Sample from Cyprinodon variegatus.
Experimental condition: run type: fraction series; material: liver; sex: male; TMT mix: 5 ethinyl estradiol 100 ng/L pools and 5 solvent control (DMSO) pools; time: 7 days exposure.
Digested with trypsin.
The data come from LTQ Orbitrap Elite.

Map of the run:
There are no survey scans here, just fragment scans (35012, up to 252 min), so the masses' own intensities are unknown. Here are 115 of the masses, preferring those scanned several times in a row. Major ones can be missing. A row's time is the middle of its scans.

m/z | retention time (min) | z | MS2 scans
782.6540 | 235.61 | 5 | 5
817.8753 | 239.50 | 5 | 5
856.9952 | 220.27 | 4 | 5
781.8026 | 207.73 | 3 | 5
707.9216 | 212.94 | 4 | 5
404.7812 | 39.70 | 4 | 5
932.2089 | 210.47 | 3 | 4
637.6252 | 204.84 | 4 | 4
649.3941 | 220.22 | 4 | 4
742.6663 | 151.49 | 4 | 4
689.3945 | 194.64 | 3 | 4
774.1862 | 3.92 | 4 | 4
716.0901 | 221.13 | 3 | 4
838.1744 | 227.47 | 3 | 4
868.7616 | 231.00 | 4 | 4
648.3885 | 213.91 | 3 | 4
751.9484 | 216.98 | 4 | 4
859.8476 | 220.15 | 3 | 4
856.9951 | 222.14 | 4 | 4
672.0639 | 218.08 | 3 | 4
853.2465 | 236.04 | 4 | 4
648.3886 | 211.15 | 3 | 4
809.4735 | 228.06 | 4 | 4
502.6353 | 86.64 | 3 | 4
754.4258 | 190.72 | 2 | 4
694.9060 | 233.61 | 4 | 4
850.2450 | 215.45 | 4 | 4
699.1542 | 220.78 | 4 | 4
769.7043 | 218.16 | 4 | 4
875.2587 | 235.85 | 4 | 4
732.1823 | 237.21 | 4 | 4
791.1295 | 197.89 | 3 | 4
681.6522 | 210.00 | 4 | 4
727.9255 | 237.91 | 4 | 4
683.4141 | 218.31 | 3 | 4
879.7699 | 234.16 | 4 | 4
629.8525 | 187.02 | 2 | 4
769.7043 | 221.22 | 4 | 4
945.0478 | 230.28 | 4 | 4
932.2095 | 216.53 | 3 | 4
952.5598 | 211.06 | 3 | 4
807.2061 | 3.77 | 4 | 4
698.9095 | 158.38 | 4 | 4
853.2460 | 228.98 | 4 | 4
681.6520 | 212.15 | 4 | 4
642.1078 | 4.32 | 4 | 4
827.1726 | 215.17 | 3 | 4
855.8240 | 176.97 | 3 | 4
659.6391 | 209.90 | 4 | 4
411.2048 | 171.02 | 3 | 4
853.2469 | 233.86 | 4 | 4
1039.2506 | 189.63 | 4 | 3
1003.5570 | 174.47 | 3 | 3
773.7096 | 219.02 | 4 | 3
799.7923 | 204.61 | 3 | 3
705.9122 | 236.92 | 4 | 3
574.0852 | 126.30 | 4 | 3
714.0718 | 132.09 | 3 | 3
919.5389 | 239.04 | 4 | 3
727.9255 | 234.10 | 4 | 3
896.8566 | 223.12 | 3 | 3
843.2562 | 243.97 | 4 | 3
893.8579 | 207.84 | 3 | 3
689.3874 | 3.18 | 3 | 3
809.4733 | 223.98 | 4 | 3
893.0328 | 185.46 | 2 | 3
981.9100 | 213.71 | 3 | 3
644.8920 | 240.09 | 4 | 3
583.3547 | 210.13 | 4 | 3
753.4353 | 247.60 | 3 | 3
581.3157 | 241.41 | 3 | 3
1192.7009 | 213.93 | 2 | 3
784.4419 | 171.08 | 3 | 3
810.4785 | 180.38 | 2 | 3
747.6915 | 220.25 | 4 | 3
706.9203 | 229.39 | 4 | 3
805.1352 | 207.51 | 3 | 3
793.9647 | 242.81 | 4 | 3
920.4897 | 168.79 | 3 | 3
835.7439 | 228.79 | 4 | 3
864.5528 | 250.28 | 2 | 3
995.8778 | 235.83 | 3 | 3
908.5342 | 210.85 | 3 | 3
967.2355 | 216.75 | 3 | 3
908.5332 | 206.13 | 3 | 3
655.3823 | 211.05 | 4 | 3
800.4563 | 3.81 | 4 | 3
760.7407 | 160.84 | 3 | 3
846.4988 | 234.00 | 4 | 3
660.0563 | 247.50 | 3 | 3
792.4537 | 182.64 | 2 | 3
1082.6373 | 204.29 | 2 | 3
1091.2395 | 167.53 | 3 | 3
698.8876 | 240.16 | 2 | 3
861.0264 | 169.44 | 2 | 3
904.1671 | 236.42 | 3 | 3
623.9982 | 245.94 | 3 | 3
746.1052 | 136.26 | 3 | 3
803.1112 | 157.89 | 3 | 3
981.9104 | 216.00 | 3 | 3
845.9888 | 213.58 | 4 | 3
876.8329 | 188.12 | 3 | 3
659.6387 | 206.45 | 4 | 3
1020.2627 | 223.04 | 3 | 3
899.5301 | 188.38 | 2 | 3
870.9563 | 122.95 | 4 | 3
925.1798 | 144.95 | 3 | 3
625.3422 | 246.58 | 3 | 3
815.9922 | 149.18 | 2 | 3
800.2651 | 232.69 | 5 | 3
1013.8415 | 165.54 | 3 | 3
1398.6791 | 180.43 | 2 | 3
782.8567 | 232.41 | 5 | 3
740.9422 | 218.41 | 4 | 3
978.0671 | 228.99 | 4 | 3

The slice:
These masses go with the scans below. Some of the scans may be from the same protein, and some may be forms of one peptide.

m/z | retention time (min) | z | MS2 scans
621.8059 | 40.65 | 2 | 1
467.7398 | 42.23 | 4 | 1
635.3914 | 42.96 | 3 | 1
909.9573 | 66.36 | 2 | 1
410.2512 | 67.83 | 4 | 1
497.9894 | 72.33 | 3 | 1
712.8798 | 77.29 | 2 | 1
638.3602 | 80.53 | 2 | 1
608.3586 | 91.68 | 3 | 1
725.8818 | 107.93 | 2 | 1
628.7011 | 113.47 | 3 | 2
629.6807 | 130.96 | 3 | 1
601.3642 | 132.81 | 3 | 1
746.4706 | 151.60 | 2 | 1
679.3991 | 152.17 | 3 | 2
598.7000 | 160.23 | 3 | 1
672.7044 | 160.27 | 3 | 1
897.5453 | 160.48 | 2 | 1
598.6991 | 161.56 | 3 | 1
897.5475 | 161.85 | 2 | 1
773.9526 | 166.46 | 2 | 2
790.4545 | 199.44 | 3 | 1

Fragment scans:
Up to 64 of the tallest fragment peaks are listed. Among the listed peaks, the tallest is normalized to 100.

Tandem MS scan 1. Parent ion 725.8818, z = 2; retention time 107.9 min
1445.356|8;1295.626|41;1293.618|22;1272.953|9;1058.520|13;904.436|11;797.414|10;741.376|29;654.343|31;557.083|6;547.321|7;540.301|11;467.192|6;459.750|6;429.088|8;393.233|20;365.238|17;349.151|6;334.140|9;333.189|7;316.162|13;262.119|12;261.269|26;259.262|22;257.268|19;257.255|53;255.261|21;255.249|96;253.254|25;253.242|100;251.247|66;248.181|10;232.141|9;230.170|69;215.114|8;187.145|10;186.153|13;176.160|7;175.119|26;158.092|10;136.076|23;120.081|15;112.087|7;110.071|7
Suggested sequence: (+229.16)-YFNSYTITGR [confident]
Protein: ATP synthase membrane subunit k (A0A3Q2EDB8)
Peak identities: 112.087 -> imm. R-NH3; 120.081 -> imm. F; 136.076 -> imm. Y; 158.092 -> y1-NH3; 175.119 -> y1; 215.114 -> y2-NH3; 230.170 -> tag ion; 232.141 -> y2; 316.162 -> y3-NH3; 333.189 -> y3; 349.151 -> FNS internal; 365.238 -> a1; 393.233 -> b1; 540.301 -> b2; 547.321 -> y5; 654.343 -> b3; 741.376 -> b4; 797.414 -> y7; 904.436 -> b5; 1058.520 -> y9

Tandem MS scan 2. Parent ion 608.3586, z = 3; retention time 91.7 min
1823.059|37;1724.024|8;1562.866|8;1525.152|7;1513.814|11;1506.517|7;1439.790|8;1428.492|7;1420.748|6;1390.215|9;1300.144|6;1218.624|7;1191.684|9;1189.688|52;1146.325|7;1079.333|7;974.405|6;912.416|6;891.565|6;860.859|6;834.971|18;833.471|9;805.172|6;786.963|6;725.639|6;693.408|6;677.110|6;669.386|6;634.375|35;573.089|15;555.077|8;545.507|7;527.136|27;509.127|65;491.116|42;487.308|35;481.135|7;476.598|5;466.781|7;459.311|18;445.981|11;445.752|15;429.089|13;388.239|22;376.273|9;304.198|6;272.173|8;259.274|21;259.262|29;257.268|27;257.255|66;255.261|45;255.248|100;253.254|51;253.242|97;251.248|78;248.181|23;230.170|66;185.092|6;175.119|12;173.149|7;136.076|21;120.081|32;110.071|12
Suggested sequence: (+229.16)-TGVFPSNYVK(+229.16)PR [likely]
Protein: Intersectin-1 (A0A3Q2E793), if the peptide is right
Peak identities: 120.081 -> imm. F; 136.076 -> imm. Y; 175.119 -> y1; 230.170 -> tag ion; 272.173 -> y2; 388.239 -> b2; 459.311 -> a3; 487.308 -> b3; 634.375 -> b4; 891.565 -> y5; 1189.688 -> y8; 1823.059 -> precursor

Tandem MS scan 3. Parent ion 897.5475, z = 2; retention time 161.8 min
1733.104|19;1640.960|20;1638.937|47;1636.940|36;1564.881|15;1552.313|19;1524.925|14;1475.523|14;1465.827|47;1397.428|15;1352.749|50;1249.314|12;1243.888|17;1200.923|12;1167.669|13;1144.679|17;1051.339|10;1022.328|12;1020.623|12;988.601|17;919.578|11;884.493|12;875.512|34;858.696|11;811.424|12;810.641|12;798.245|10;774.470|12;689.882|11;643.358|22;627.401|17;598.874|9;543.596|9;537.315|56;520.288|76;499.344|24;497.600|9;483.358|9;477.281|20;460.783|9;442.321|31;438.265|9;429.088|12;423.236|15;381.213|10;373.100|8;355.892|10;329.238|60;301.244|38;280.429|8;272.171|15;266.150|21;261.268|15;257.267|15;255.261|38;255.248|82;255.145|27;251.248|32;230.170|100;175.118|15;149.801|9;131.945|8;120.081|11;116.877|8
Suggested sequence: (+229.16)-VLGQFTLVGIPPAPR [confident]
Protein: Stress-70 protein, mitochondrial (A0A3Q2G7D8)
Peak identities: 120.081 -> imm. F; 175.118 -> y1; 230.170 -> tag ion; 255.145 -> y2-NH3; 266.150 -> PPA internal; 272.171 -> y2; 301.244 -> a1; 329.238 -> b1; 423.236 -> y4-NH3; 442.321 -> b2; 499.344 -> b3; 520.288 -> y5-NH3; 537.315 -> y5; 627.401 -> b4; 774.470 -> b5; 875.512 -> b6; 919.578 -> y9; 988.601 -> b7; 1020.623 -> y10; 1144.679 -> b9; 1167.669 -> y11; 1352.749 -> y13; 1465.827 -> y14

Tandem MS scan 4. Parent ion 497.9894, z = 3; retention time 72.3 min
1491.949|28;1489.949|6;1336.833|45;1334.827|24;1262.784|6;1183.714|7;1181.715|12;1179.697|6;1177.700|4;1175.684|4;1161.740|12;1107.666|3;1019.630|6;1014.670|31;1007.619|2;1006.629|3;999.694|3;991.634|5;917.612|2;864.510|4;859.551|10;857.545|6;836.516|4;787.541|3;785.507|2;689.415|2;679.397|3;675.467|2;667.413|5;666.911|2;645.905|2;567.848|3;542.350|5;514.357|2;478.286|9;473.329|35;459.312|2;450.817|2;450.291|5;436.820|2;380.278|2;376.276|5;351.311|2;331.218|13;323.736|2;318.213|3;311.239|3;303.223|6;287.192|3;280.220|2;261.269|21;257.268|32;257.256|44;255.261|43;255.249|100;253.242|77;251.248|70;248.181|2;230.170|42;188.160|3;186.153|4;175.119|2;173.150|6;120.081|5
Suggested sequence: (+229.16)-TFPSK(+229.16)PK(+229.16) [confident]
Protein: Hydroxy-delta-5-steroid dehydrogenase, 3 beta- and steroid delta-isomerase (A0A3Q2E282)
Peak identities: 120.081 -> imm. F; 230.170 -> tag ion; 303.223 -> a1; 331.218 -> b1; 376.276 -> y1; 450.291 -> a2; 459.312 -> y4 2+; 473.329 -> y2; 478.286 -> b2; 917.612 -> y4; 991.634 -> a5; 1014.670 -> y5; 1019.630 -> b5; 1161.740 -> y6; 1491.949 -> precursor

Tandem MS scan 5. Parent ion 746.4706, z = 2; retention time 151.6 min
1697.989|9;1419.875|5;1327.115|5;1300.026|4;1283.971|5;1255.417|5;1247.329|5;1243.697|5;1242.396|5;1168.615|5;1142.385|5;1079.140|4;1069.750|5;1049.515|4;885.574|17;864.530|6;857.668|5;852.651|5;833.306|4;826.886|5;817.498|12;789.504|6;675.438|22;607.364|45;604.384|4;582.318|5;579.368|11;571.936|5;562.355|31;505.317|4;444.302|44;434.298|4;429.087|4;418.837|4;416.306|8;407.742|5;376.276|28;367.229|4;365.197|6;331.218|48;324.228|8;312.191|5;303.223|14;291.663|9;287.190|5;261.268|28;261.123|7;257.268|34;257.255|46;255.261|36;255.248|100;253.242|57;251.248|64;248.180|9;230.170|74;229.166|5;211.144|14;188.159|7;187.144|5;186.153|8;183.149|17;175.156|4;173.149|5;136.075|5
Suggested sequence: (+229.16)-TLYPIIWK(+229.16) [confident]
Protein: ATP-binding cassette, sub-family D (ALD), member 2 (A0A3Q2DLC0)
Peak identities: 136.075 -> imm. Y; 230.170 -> tag ion; 303.223 -> a1; 324.228 -> PII internal; 331.218 -> b1; 376.276 -> y1; 416.306 -> a2; 444.302 -> b2; 562.355 -> y2; 579.368 -> a3; 607.364 -> b3; 675.438 -> y3; 789.504 -> a5; 817.498 -> b5; 885.574 -> y5

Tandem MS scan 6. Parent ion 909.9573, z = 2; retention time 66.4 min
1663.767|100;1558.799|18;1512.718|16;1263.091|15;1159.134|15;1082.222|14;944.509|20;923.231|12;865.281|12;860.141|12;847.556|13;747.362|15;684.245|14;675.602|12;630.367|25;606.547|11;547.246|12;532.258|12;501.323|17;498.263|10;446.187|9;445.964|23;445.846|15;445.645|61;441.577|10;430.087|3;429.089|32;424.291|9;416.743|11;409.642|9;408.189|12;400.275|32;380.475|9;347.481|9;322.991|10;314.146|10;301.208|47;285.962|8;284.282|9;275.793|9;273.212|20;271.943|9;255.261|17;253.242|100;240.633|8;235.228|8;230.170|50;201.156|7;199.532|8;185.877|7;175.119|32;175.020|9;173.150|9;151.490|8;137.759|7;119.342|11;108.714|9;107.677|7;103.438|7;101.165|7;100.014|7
Suggested sequence: (+229.16)-AVTEQGQELSNEER [confident]
Protein: Tyrosine 3-monooxygenase/tryptophan 5-monooxygenase activation protein beta (A0A3Q2DUI8)
Peak identities: 175.119 -> y1; 230.170 -> tag ion; 273.212 -> a1; 301.208 -> b1; 400.275 -> b2; 501.323 -> b3; 547.246 -> y4; 630.367 -> b4; 747.362 -> y6

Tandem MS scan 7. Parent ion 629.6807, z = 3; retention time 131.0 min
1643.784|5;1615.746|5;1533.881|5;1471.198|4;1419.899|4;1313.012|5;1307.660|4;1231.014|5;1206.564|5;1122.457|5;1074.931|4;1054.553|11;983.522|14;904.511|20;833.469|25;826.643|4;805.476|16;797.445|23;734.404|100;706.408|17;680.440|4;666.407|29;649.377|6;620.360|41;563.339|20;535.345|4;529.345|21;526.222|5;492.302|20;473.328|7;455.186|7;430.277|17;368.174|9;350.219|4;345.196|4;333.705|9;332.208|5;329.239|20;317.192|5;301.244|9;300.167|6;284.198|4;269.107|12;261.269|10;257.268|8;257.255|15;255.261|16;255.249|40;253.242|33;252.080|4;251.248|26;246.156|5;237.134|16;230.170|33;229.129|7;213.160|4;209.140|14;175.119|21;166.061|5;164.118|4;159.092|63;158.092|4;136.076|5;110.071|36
Suggested sequence: (+229.16)-VYAGNVAWMHVLAAR [confident]
Protein: Hydroxy-delta-5-steroid dehydrogenase, 3 beta- and steroid delta-isomerase (A0A3Q2E282)
Peak identities: 110.071 -> imm. H; 136.076 -> imm. Y; 158.092 -> y1-NH3; 159.092 -> imm. W; 175.119 -> y1; 209.140 -> HV-CO internal; 213.160 -> VL internal; 229.129 -> y2-NH3; 230.170 -> tag ion; 237.134 -> HV internal; 246.156 -> y2; 269.107 -> MH internal; 284.198 -> VLA internal; 300.167 -> y3-NH3; 301.244 -> a1; 317.192 -> y3; 329.239 -> b1; 333.705 -> y6 2+; 350.219 -> HVL internal; 368.174 -> MHV internal; 430.277 -> y4; 455.186 -> WMH internal; 492.302 -> b2; 526.222 -> AWMH internal; 529.345 -> y5; 535.345 -> a3; 563.339 -> b3; 620.360 -> b4; 649.377 -> y6-NH3; 666.407 -> y6; 706.408 -> a5; 734.404 -> b5; 797.445 -> y7; 805.476 -> a6; 833.469 -> b6; 904.511 -> b7; 983.522 -> y8; 1054.553 -> y9; 1307.660 -> y12-NH3

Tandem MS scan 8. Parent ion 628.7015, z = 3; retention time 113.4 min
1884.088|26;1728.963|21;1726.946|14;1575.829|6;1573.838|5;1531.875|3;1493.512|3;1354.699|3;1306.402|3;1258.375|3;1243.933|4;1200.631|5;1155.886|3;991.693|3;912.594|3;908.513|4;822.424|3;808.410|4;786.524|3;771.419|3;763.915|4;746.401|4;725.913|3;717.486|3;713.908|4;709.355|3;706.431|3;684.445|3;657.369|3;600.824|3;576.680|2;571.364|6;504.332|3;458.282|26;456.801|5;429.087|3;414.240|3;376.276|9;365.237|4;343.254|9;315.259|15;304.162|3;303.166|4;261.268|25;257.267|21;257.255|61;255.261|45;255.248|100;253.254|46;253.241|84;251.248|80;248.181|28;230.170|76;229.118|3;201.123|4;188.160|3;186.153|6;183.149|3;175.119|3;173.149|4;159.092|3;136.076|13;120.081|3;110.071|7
Suggested sequence: (+229.16)-LDILK(+229.16)MATAYMR [probable]
Protein: Beta-carotene oxygenase 1 (A0A3Q2DQI8)
Peak identities: 136.076 -> imm. Y; 175.119 -> y1; 230.170 -> tag ion; 315.259 -> a1; 343.254 -> b1; 458.282 -> b2; 571.364 -> b3; 600.824 -> y8 2+; 657.369 -> y9 2+; 684.445 -> b4; 713.908 -> y10 2+; 771.419 -> y11 2+; 1200.631 -> y8; 1884.088 -> precursor

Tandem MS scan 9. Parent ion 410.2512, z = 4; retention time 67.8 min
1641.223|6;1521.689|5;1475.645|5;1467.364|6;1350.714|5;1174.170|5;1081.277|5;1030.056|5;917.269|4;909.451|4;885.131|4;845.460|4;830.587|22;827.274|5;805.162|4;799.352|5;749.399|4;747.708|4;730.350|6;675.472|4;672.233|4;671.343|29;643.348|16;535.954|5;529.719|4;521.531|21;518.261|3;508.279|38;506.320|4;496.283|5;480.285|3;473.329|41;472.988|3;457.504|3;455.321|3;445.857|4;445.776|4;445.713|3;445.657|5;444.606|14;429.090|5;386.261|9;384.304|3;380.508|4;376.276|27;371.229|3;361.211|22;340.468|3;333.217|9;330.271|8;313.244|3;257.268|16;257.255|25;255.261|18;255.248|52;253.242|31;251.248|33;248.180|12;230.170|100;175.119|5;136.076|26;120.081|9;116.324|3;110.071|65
Suggested sequence: (+229.16)-MFYHK(+229.16)PK(+229.16) [confident]
Protein: ATP-binding cassette, sub-family D (ALD), member 2 (A0A3Q2DLC0)
Peak identities: 110.071 -> imm. H; 120.081 -> imm. F; 136.076 -> imm. Y; 230.170 -> tag ion; 333.217 -> a1; 361.211 -> b1; 376.276 -> y1; 455.321 -> y2-H2O; 473.329 -> y2; 480.285 -> a2; 508.279 -> b2; 643.348 -> a3; 671.343 -> b3; 830.587 -> y3

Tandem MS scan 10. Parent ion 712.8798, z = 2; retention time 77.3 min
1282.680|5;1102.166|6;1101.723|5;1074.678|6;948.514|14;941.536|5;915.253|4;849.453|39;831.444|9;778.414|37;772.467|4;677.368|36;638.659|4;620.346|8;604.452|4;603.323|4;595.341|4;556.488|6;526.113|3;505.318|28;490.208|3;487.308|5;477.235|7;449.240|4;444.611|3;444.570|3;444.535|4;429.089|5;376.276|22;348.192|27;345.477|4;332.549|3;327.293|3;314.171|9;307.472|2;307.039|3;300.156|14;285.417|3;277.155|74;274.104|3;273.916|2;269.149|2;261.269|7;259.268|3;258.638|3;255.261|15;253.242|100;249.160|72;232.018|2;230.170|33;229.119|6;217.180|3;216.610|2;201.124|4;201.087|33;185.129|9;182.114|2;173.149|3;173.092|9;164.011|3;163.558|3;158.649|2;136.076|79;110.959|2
Suggested sequence: YLAEVATGEDK(+229.16) [possible] / YLAEVATGDEK(+229.16) [possible]
The peaks leave doubt about the order of one residue pair.
Protein: a variant or close relative of Tyrosine 3-monooxygenase/tryptophan 5-monooxygenase activation protein beta (A0A3Q2DUI8), if the peptide is right
Peak identities (best match): 136.076 -> imm. Y; 173.092 -> AT internal; 185.129 -> LA internal; 201.087 -> AE internal; 201.124 -> EV-CO internal; 229.119 -> EV internal; 230.170 -> tag ion; 249.160 -> a2; 277.155 -> b2; 300.156 -> AEV internal; 314.171 -> LAE internal; 348.192 -> b3; 376.276 -> y1; 449.240 -> a4; 477.235 -> b4; 603.323 -> y3-NH3; 620.346 -> y3; 677.368 -> y4; 778.414 -> y5; 831.444 -> y6-H2O; 849.453 -> y6; 948.514 -> y7

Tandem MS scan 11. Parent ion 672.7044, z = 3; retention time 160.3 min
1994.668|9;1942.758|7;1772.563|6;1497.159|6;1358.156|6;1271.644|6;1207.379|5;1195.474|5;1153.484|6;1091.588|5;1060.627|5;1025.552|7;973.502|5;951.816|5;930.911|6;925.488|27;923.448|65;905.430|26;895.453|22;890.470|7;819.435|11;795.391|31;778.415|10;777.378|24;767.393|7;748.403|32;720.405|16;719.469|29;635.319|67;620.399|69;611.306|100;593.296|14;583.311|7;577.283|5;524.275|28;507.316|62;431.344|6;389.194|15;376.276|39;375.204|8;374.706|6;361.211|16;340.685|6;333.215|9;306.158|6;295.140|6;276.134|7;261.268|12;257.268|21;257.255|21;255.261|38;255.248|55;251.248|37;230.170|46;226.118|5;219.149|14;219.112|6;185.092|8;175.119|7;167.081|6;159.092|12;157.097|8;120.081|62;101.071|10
Suggested sequence: (+229.16)-MYSPSQVGAFVLMK(+229.16) [probable]
Protein: Stress-70 protein, mitochondrial (A0A3Q2G7D8)
Peak identities: 101.071 -> imm. Q; 120.081 -> imm. F; 157.097 -> VG internal; 167.081 -> SP-H2O internal; 185.092 -> SP internal; 219.112 -> AF internal; 230.170 -> tag ion; 276.134 -> GAF internal; 333.215 -> a1; 361.211 -> b1; 375.204 -> VGAF internal; 376.276 -> y1; 507.316 -> y2; 524.275 -> b2; 583.311 -> a3; 593.296 -> b3-H2O; 611.306 -> b3; 620.399 -> y3; 719.469 -> y4; 767.393 -> a5; 777.378 -> b5-H2O; 795.391 -> b5; 895.453 -> a6; 923.448 -> b6
Probably co-isolated: (+229.16)-SSSSGIAATVFGATGFLGR, 3+, precursor 672.36. Ions: 175.119 -> y1; 635.319 -> b5; 748.403 -> b6; 778.415 -> y8; 819.435 -> b7; 925.488 -> y9

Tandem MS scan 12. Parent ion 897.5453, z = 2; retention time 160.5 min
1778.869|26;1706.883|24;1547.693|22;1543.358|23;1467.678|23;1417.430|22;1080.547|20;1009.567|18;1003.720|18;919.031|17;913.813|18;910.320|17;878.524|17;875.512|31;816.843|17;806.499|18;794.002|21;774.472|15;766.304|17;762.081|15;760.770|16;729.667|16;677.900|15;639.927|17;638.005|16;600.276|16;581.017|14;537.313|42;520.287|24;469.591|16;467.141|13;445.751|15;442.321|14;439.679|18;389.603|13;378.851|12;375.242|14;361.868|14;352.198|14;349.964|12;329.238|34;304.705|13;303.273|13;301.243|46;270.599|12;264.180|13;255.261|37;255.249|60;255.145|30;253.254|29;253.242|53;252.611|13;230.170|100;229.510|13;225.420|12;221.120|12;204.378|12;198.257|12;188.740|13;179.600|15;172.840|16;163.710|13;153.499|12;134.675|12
The same precursor as scan 3. The peaks in common include scan 3's b1, b2, b5, b6 and y5.
Suggested sequence: (+229.16)-VLGQFTLVGIPPAPR [probable]
Protein: Stress-70 protein, mitochondrial (A0A3Q2G7D8)
Peak identities: 230.170 -> tag ion; 255.145 -> y2-NH3; 301.243 -> a1; 329.238 -> b1; 442.321 -> b2; 520.287 -> y5-NH3; 537.313 -> y5; 774.472 -> b5; 806.499 -> y8; 875.512 -> b6

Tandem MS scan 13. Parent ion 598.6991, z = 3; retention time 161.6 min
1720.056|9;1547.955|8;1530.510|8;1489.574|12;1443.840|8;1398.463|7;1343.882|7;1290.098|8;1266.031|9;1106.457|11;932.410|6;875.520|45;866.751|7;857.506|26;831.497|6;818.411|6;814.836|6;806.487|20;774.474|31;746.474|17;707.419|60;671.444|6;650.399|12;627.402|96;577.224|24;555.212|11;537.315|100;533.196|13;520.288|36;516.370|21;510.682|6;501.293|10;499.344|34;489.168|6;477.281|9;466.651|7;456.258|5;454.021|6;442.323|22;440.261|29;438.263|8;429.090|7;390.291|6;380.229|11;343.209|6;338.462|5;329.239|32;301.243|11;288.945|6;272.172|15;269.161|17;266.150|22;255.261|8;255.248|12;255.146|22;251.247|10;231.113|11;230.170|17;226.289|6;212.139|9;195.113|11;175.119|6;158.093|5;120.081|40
Same neutral mass as scan 12, at another charge. Recurring here: scan 12's b1, b2, b5, b6, y5 and y8.
Suggested sequence: (+229.16)-VLGQFTLVGIPPAPR [confident]
Protein: Stress-70 protein, mitochondrial (A0A3Q2G7D8)
Peak identities: 120.081 -> imm. F; 158.093 -> y1-NH3; 175.119 -> y1; 195.113 -> PP internal; 230.170 -> tag ion; 255.146 -> y2-NH3; 266.150 -> PPA internal; 269.161 -> y5 2+; 272.172 -> y2; 301.243 -> a1; 329.239 -> b1; 343.209 -> y3; 440.261 -> y4; 442.323 -> b2; 499.344 -> b3; 520.288 -> y5-NH3; 537.315 -> y5; 627.402 -> b4; 650.399 -> y6; 707.419 -> y7; 746.474 -> a5; 774.474 -> b5; 806.487 -> y8; 857.506 -> b6-H2O; 875.520 -> b6

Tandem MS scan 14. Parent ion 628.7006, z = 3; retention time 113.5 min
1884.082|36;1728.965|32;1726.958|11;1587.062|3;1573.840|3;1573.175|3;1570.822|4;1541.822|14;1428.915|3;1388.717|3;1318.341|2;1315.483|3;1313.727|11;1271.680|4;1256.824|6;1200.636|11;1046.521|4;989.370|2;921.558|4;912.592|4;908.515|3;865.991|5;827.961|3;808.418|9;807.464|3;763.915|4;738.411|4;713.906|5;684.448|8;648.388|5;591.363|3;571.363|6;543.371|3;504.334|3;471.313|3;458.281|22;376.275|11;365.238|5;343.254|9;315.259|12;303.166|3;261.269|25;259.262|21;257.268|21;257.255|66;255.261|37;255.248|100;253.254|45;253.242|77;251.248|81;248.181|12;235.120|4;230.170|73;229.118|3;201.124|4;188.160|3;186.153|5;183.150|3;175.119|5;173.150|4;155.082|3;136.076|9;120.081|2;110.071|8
Same precursor as scan 8 and at about the same time. Recurring here: scan 8's b1, b2, b3, b4, y1, y8 and y10 2+.
Suggested sequence: (+229.16)-LDILK(+229.16)MATAYMR [probable]
Protein: Beta-carotene oxygenase 1 (A0A3Q2DQI8)
Peak identities: 136.076 -> imm. Y; 175.119 -> y1; 230.170 -> tag ion; 315.259 -> a1; 343.254 -> b1; 458.281 -> b2; 543.371 -> a3; 571.363 -> b3; 684.448 -> b4; 713.906 -> y10 2+; 1200.636 -> y8; 1313.727 -> y9; 1541.822 -> y11; 1884.082 -> precursor

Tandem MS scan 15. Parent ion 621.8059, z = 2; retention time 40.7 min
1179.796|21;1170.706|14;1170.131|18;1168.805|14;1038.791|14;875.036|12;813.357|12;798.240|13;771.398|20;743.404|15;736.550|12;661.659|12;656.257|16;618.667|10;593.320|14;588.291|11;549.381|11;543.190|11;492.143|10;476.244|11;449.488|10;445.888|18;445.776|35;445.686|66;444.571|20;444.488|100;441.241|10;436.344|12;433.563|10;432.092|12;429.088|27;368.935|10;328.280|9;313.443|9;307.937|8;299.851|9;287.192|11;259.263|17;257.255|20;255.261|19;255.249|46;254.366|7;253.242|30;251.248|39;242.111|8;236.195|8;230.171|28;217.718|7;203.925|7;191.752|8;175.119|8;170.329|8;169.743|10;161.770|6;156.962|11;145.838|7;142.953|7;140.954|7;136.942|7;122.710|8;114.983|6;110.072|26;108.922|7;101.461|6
Suggested sequence: none found

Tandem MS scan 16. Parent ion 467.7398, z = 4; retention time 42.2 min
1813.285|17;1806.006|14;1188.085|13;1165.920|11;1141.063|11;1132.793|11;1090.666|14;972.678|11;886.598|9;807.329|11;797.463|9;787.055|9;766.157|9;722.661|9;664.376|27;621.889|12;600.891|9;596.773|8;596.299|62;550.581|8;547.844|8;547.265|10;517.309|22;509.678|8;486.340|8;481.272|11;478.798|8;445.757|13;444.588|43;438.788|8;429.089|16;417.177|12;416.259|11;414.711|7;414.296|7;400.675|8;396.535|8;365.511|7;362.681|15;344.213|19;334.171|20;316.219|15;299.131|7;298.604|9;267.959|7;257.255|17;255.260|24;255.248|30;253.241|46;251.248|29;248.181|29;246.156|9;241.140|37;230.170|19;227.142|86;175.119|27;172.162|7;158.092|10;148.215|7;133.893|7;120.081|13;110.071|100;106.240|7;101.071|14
Suggested sequence: (+229.16)-GGHDAGSQHQFTGIAR [confident]
Protein: ATP synthase membrane subunit k (A0A3Q2EDB8)
Peak identities: 101.071 -> imm. Q; 110.071 -> imm. H; 120.081 -> imm. F; 158.092 -> y1-NH3; 175.119 -> y1; 230.170 -> tag ion; 241.140 -> b3 2+; 246.156 -> y2; 316.219 -> a2; 334.171 -> b5 2+; 344.213 -> b2; 362.681 -> b6 2+; 416.259 -> y4; 481.272 -> b3; 517.309 -> y5; 596.299 -> b4; 664.376 -> y6

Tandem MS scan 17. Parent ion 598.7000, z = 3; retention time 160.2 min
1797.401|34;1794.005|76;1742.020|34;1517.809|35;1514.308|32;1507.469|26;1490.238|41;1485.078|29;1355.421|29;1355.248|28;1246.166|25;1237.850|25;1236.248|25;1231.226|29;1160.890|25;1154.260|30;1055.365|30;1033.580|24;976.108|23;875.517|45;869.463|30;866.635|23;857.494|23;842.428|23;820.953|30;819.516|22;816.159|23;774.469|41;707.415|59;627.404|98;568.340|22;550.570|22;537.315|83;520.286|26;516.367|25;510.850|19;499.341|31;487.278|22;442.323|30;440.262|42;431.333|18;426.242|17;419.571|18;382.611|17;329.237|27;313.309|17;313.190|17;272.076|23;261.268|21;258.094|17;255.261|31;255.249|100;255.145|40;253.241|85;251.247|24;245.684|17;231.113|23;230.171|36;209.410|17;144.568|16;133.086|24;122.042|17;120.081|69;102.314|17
Same neutral mass as scan 12, at another charge and at about the same time. The peaks in common include scan 12's b1, b2, b5, b6 and y5.
Suggested sequence: (+229.16)-VLGQFTLVGIPPAPR [confident]
Protein: Stress-70 protein, mitochondrial (A0A3Q2G7D8)
Peak identities: 120.081 -> imm. F; 230.171 -> tag ion; 255.145 -> y2-NH3; 329.237 -> b1; 440.262 -> y4; 442.323 -> b2; 499.341 -> b3; 520.286 -> y5-NH3; 537.315 -> y5; 627.404 -> b4; 707.415 -> y7; 774.469 -> b5; 857.494 -> b6-H2O; 875.517 -> b6

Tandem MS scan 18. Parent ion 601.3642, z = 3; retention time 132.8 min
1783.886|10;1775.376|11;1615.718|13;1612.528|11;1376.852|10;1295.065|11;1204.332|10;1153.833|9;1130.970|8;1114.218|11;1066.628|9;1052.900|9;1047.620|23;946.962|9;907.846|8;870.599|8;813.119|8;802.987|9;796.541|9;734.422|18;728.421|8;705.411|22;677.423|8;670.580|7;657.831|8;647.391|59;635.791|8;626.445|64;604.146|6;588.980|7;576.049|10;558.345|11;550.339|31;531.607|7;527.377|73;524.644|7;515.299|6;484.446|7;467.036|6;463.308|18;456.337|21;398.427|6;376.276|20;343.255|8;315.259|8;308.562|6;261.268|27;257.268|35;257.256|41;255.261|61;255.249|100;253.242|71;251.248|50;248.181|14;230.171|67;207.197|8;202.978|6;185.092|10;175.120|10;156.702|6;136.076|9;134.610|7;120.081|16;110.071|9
Suggested sequence: (+229.16)-LLAVLGGNTSPSSK(+229.16) [confident]
Protein: Large ribosomal subunit protein P2 (A0A3Q2CU71)
Peak identities: 230.171 -> tag ion; 315.259 -> a1; 343.255 -> b1; 376.276 -> y1; 456.337 -> b2; 463.308 -> y2; 527.377 -> b3; 550.339 -> y3; 626.445 -> b4; 647.391 -> y4; 734.422 -> y5; 796.541 -> b6

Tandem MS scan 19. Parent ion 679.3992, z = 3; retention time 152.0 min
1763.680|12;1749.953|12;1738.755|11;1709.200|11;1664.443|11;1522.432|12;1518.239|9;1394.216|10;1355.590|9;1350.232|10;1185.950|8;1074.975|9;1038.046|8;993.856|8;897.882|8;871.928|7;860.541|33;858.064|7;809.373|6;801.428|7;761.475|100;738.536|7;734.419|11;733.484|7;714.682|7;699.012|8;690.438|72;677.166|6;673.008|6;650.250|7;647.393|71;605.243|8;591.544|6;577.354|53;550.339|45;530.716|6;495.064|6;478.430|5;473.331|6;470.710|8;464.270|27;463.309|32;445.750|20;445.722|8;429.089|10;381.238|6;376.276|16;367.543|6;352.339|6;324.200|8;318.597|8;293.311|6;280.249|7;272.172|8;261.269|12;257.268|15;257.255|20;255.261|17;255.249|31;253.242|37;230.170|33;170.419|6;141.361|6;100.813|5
Against scan 18, the neutral mass is about 234.11 Da heavier. Recurring here: that scan's y1, y2, y3, y4 and y5. Shifted by that mass: that scan's b1 to 577.354 (b3 here), b2 to 690.438 (b4 here), b3 to 761.475 (b5 here), b4 to 860.541 (b6 here).
Suggested sequence: (+229.16)-AYLLAVLGGNTSPSSK(+229.16) [confident]
Protein: Large ribosomal subunit protein P2 (A0A3Q2CU71)
Peak identities: 230.170 -> tag ion; 324.200 -> y4 2+; 376.276 -> y1; 463.309 -> y2; 464.270 -> b2; 550.339 -> y3; 577.354 -> b3; 647.393 -> y4; 690.438 -> b4; 733.484 -> a5; 734.419 -> y5; 761.475 -> b5; 860.541 -> b6

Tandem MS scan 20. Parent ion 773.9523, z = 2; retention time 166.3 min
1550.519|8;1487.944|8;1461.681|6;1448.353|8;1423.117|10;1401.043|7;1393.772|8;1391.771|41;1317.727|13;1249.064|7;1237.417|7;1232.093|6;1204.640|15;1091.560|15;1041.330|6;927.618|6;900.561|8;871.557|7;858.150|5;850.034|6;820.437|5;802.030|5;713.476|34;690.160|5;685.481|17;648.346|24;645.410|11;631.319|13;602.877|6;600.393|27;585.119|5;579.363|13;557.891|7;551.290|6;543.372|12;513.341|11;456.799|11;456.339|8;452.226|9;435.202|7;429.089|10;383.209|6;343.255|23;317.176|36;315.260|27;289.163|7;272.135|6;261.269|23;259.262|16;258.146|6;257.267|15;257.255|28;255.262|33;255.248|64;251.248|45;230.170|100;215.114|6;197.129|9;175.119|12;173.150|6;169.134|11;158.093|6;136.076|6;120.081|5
Suggested sequence: (+229.16)-ILSGLWPVYGGR [confident]
Protein: ATP-binding cassette, sub-family D (ALD), member 2 (A0A3Q2DLC0)
Peak identities: 136.076 -> imm. Y; 158.093 -> y1-NH3; 175.119 -> y1; 215.114 -> y2-NH3; 230.170 -> tag ion; 258.146 -> LSG internal; 272.135 -> y3-NH3; 289.163 -> y3; 315.260 -> a1; 343.255 -> b1; 383.209 -> WPV internal; 435.202 -> y4-NH3; 452.226 -> y4; 456.339 -> b2; 543.372 -> b3; 551.290 -> y5; 600.393 -> b4; 631.319 -> y6-NH3; 648.346 -> y6; 685.481 -> a5; 713.476 -> b5; 1091.560 -> y10; 1204.640 -> y11

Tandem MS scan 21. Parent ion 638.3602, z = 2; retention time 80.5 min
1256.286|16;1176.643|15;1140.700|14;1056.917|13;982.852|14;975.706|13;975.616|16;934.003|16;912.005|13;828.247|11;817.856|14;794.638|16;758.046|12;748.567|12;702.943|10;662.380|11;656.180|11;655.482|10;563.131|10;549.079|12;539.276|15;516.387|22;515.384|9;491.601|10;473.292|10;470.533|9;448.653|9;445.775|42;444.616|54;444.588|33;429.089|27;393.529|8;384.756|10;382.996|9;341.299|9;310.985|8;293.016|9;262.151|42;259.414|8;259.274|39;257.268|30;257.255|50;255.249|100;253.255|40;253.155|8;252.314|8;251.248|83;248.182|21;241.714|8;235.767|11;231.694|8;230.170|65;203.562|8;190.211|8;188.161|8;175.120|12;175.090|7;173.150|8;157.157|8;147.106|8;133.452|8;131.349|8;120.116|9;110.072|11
Suggested sequence: unidentified

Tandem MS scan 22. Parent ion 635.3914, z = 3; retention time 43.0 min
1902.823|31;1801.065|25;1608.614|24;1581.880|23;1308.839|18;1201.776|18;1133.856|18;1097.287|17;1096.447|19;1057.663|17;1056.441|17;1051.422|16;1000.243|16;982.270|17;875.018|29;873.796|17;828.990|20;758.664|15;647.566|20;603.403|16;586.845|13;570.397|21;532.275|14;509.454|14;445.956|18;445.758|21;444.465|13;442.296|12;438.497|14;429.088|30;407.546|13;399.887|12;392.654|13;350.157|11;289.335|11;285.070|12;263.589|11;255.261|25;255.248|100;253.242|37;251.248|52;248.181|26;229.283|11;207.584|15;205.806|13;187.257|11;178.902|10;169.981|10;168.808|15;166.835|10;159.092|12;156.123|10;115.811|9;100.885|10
Suggested sequence: none found

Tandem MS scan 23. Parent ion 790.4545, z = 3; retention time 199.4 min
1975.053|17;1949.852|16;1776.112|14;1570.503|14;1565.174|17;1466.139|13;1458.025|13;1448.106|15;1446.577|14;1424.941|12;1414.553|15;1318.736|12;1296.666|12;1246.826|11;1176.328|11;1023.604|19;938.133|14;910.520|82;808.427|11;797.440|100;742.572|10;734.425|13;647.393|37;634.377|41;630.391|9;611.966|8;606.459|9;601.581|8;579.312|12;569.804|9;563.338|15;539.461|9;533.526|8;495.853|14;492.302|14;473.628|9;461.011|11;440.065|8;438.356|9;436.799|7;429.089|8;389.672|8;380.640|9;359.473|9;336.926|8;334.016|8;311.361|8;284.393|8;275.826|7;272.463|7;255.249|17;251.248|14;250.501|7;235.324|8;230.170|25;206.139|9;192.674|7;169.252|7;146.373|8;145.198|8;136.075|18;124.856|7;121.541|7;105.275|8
Compared with scan 19, the neutral mass is about 333.17 Da heavier. Recurring here: scan 19's y4 and y5. Moved by the same mass: scan 19's b2 to 797.440 (b5 here), b3 to 910.520 (b6 here), b4 to 1023.604 (b7 here).
Suggested sequence: (+229.16)-YVAAYLLAVLGGNTSPSSK(+229.16) [probable]
Protein: Large ribosomal subunit protein P2 (A0A3Q2CU71)
Peak identities: 136.075 -> imm. Y; 230.170 -> tag ion; 492.302 -> b2; 563.338 -> b3; 634.377 -> b4; 647.393 -> y4; 734.425 -> y5; 797.440 -> b5; 910.520 -> b6; 1023.604 -> b7

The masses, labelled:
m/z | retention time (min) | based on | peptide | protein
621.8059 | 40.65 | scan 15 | unknown | -
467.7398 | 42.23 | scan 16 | (+229.16)-GGHDAGSQHQFTGIAR | ATP synthase membrane subunit k (A0A3Q2EDB8)
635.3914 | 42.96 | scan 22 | unknown | -
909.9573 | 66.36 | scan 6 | (+229.16)-AVTEQGQELSNEER | Tyrosine 3-monooxygenase/tryptophan 5-monooxygenase activation protein beta (A0A3Q2DUI8)
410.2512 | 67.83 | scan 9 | (+229.16)-MFYHK(+229.16)PK(+229.16) | ATP-binding cassette, sub-family D (ALD), member 2 (A0A3Q2DLC0)
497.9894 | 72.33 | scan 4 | (+229.16)-TFPSK(+229.16)PK(+229.16) | Hydroxy-delta-5-steroid dehydrogenase, 3 beta- and steroid delta-isomerase (A0A3Q2E282)
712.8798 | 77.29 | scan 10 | YLAEVATGEDK(+229.16) (uncertain) | a variant or close relative of Tyrosine 3-monooxygenase/tryptophan 5-monooxygenase activation protein beta (A0A3Q2DUI8), if the peptide is right
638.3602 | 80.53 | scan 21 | unknown | -
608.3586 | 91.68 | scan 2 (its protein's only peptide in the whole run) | (+229.16)-TGVFPSNYVK(+229.16)PR (uncertain) | Intersectin-1 (A0A3Q2E793), if the peptide is right (rests on one peptide)
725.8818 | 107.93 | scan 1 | (+229.16)-YFNSYTITGR | ATP synthase membrane subunit k (A0A3Q2EDB8)
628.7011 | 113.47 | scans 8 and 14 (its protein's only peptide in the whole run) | (+229.16)-LDILK(+229.16)MATAYMR | Beta-carotene oxygenase 1 (A0A3Q2DQI8) (rests on one peptide)
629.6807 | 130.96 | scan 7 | (+229.16)-VYAGNVAWMHVLAAR | Hydroxy-delta-5-steroid dehydrogenase, 3 beta- and steroid delta-isomerase (A0A3Q2E282)
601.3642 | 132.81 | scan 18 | (+229.16)-LLAVLGGNTSPSSK(+229.16) | Large ribosomal subunit protein P2 (A0A3Q2CU71)
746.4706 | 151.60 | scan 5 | (+229.16)-TLYPIIWK(+229.16) | ATP-binding cassette, sub-family D (ALD), member 2 (A0A3Q2DLC0)
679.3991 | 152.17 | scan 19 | (+229.16)-AYLLAVLGGNTSPSSK(+229.16) | Large ribosomal subunit protein P2 (A0A3Q2CU71)
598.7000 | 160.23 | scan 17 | (+229.16)-VLGQFTLVGIPPAPR | Stress-70 protein, mitochondrial (A0A3Q2G7D8)
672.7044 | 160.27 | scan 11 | (+229.16)-MYSPSQVGAFVLMK(+229.16) | Stress-70 protein, mitochondrial (A0A3Q2G7D8)
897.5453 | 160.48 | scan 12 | (+229.16)-VLGQFTLVGIPPAPR | Stress-70 protein, mitochondrial (A0A3Q2G7D8)
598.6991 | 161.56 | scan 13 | (+229.16)-VLGQFTLVGIPPAPR | Stress-70 protein, mitochondrial (A0A3Q2G7D8)
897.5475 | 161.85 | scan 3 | (+229.16)-VLGQFTLVGIPPAPR | Stress-70 protein, mitochondrial (A0A3Q2G7D8)
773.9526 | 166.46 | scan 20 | (+229.16)-ILSGLWPVYGGR | ATP-binding cassette, sub-family D (ALD), member 2 (A0A3Q2DLC0)
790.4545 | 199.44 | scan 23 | (+229.16)-YVAAYLLAVLGGNTSPSSK(+229.16) | Large ribosomal subunit protein P2 (A0A3Q2CU71)

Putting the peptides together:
- Scans 1 and 16: 2 peptides of ATP synthase membrane subunit k (A0A3Q2EDB8). These scans cover residues 2-27 of its 58 residues.
- Scans 3, 11, 12, 13 and 17: 2 peptides of Stress-70 protein, mitochondrial (A0A3Q2G7D8). These scans cover residues 159-172 and 498-512 of its 687 residues.
- Scans 4 and 7: 2 peptides of Hydroxy-delta-5-steroid dehydrogenase, 3 beta- and steroid delta-isomerase (A0A3Q2E282). These scans cover residues 228-242 and 358-364 of its 366 residues.
- Scans 5, 9 and 20: 3 peptides of ATP-binding cassette, sub-family D (ALD), member 2 (A0A3Q2DLC0). These scans cover residues 34-41, 524-535 and 623-629 of its 736 residues.
- Scans 18, 19 and 23: 3 peptides of Large ribosomal subunit protein P2 (A0A3Q2CU71). These scans cover residues 3-21 of its 115 residues.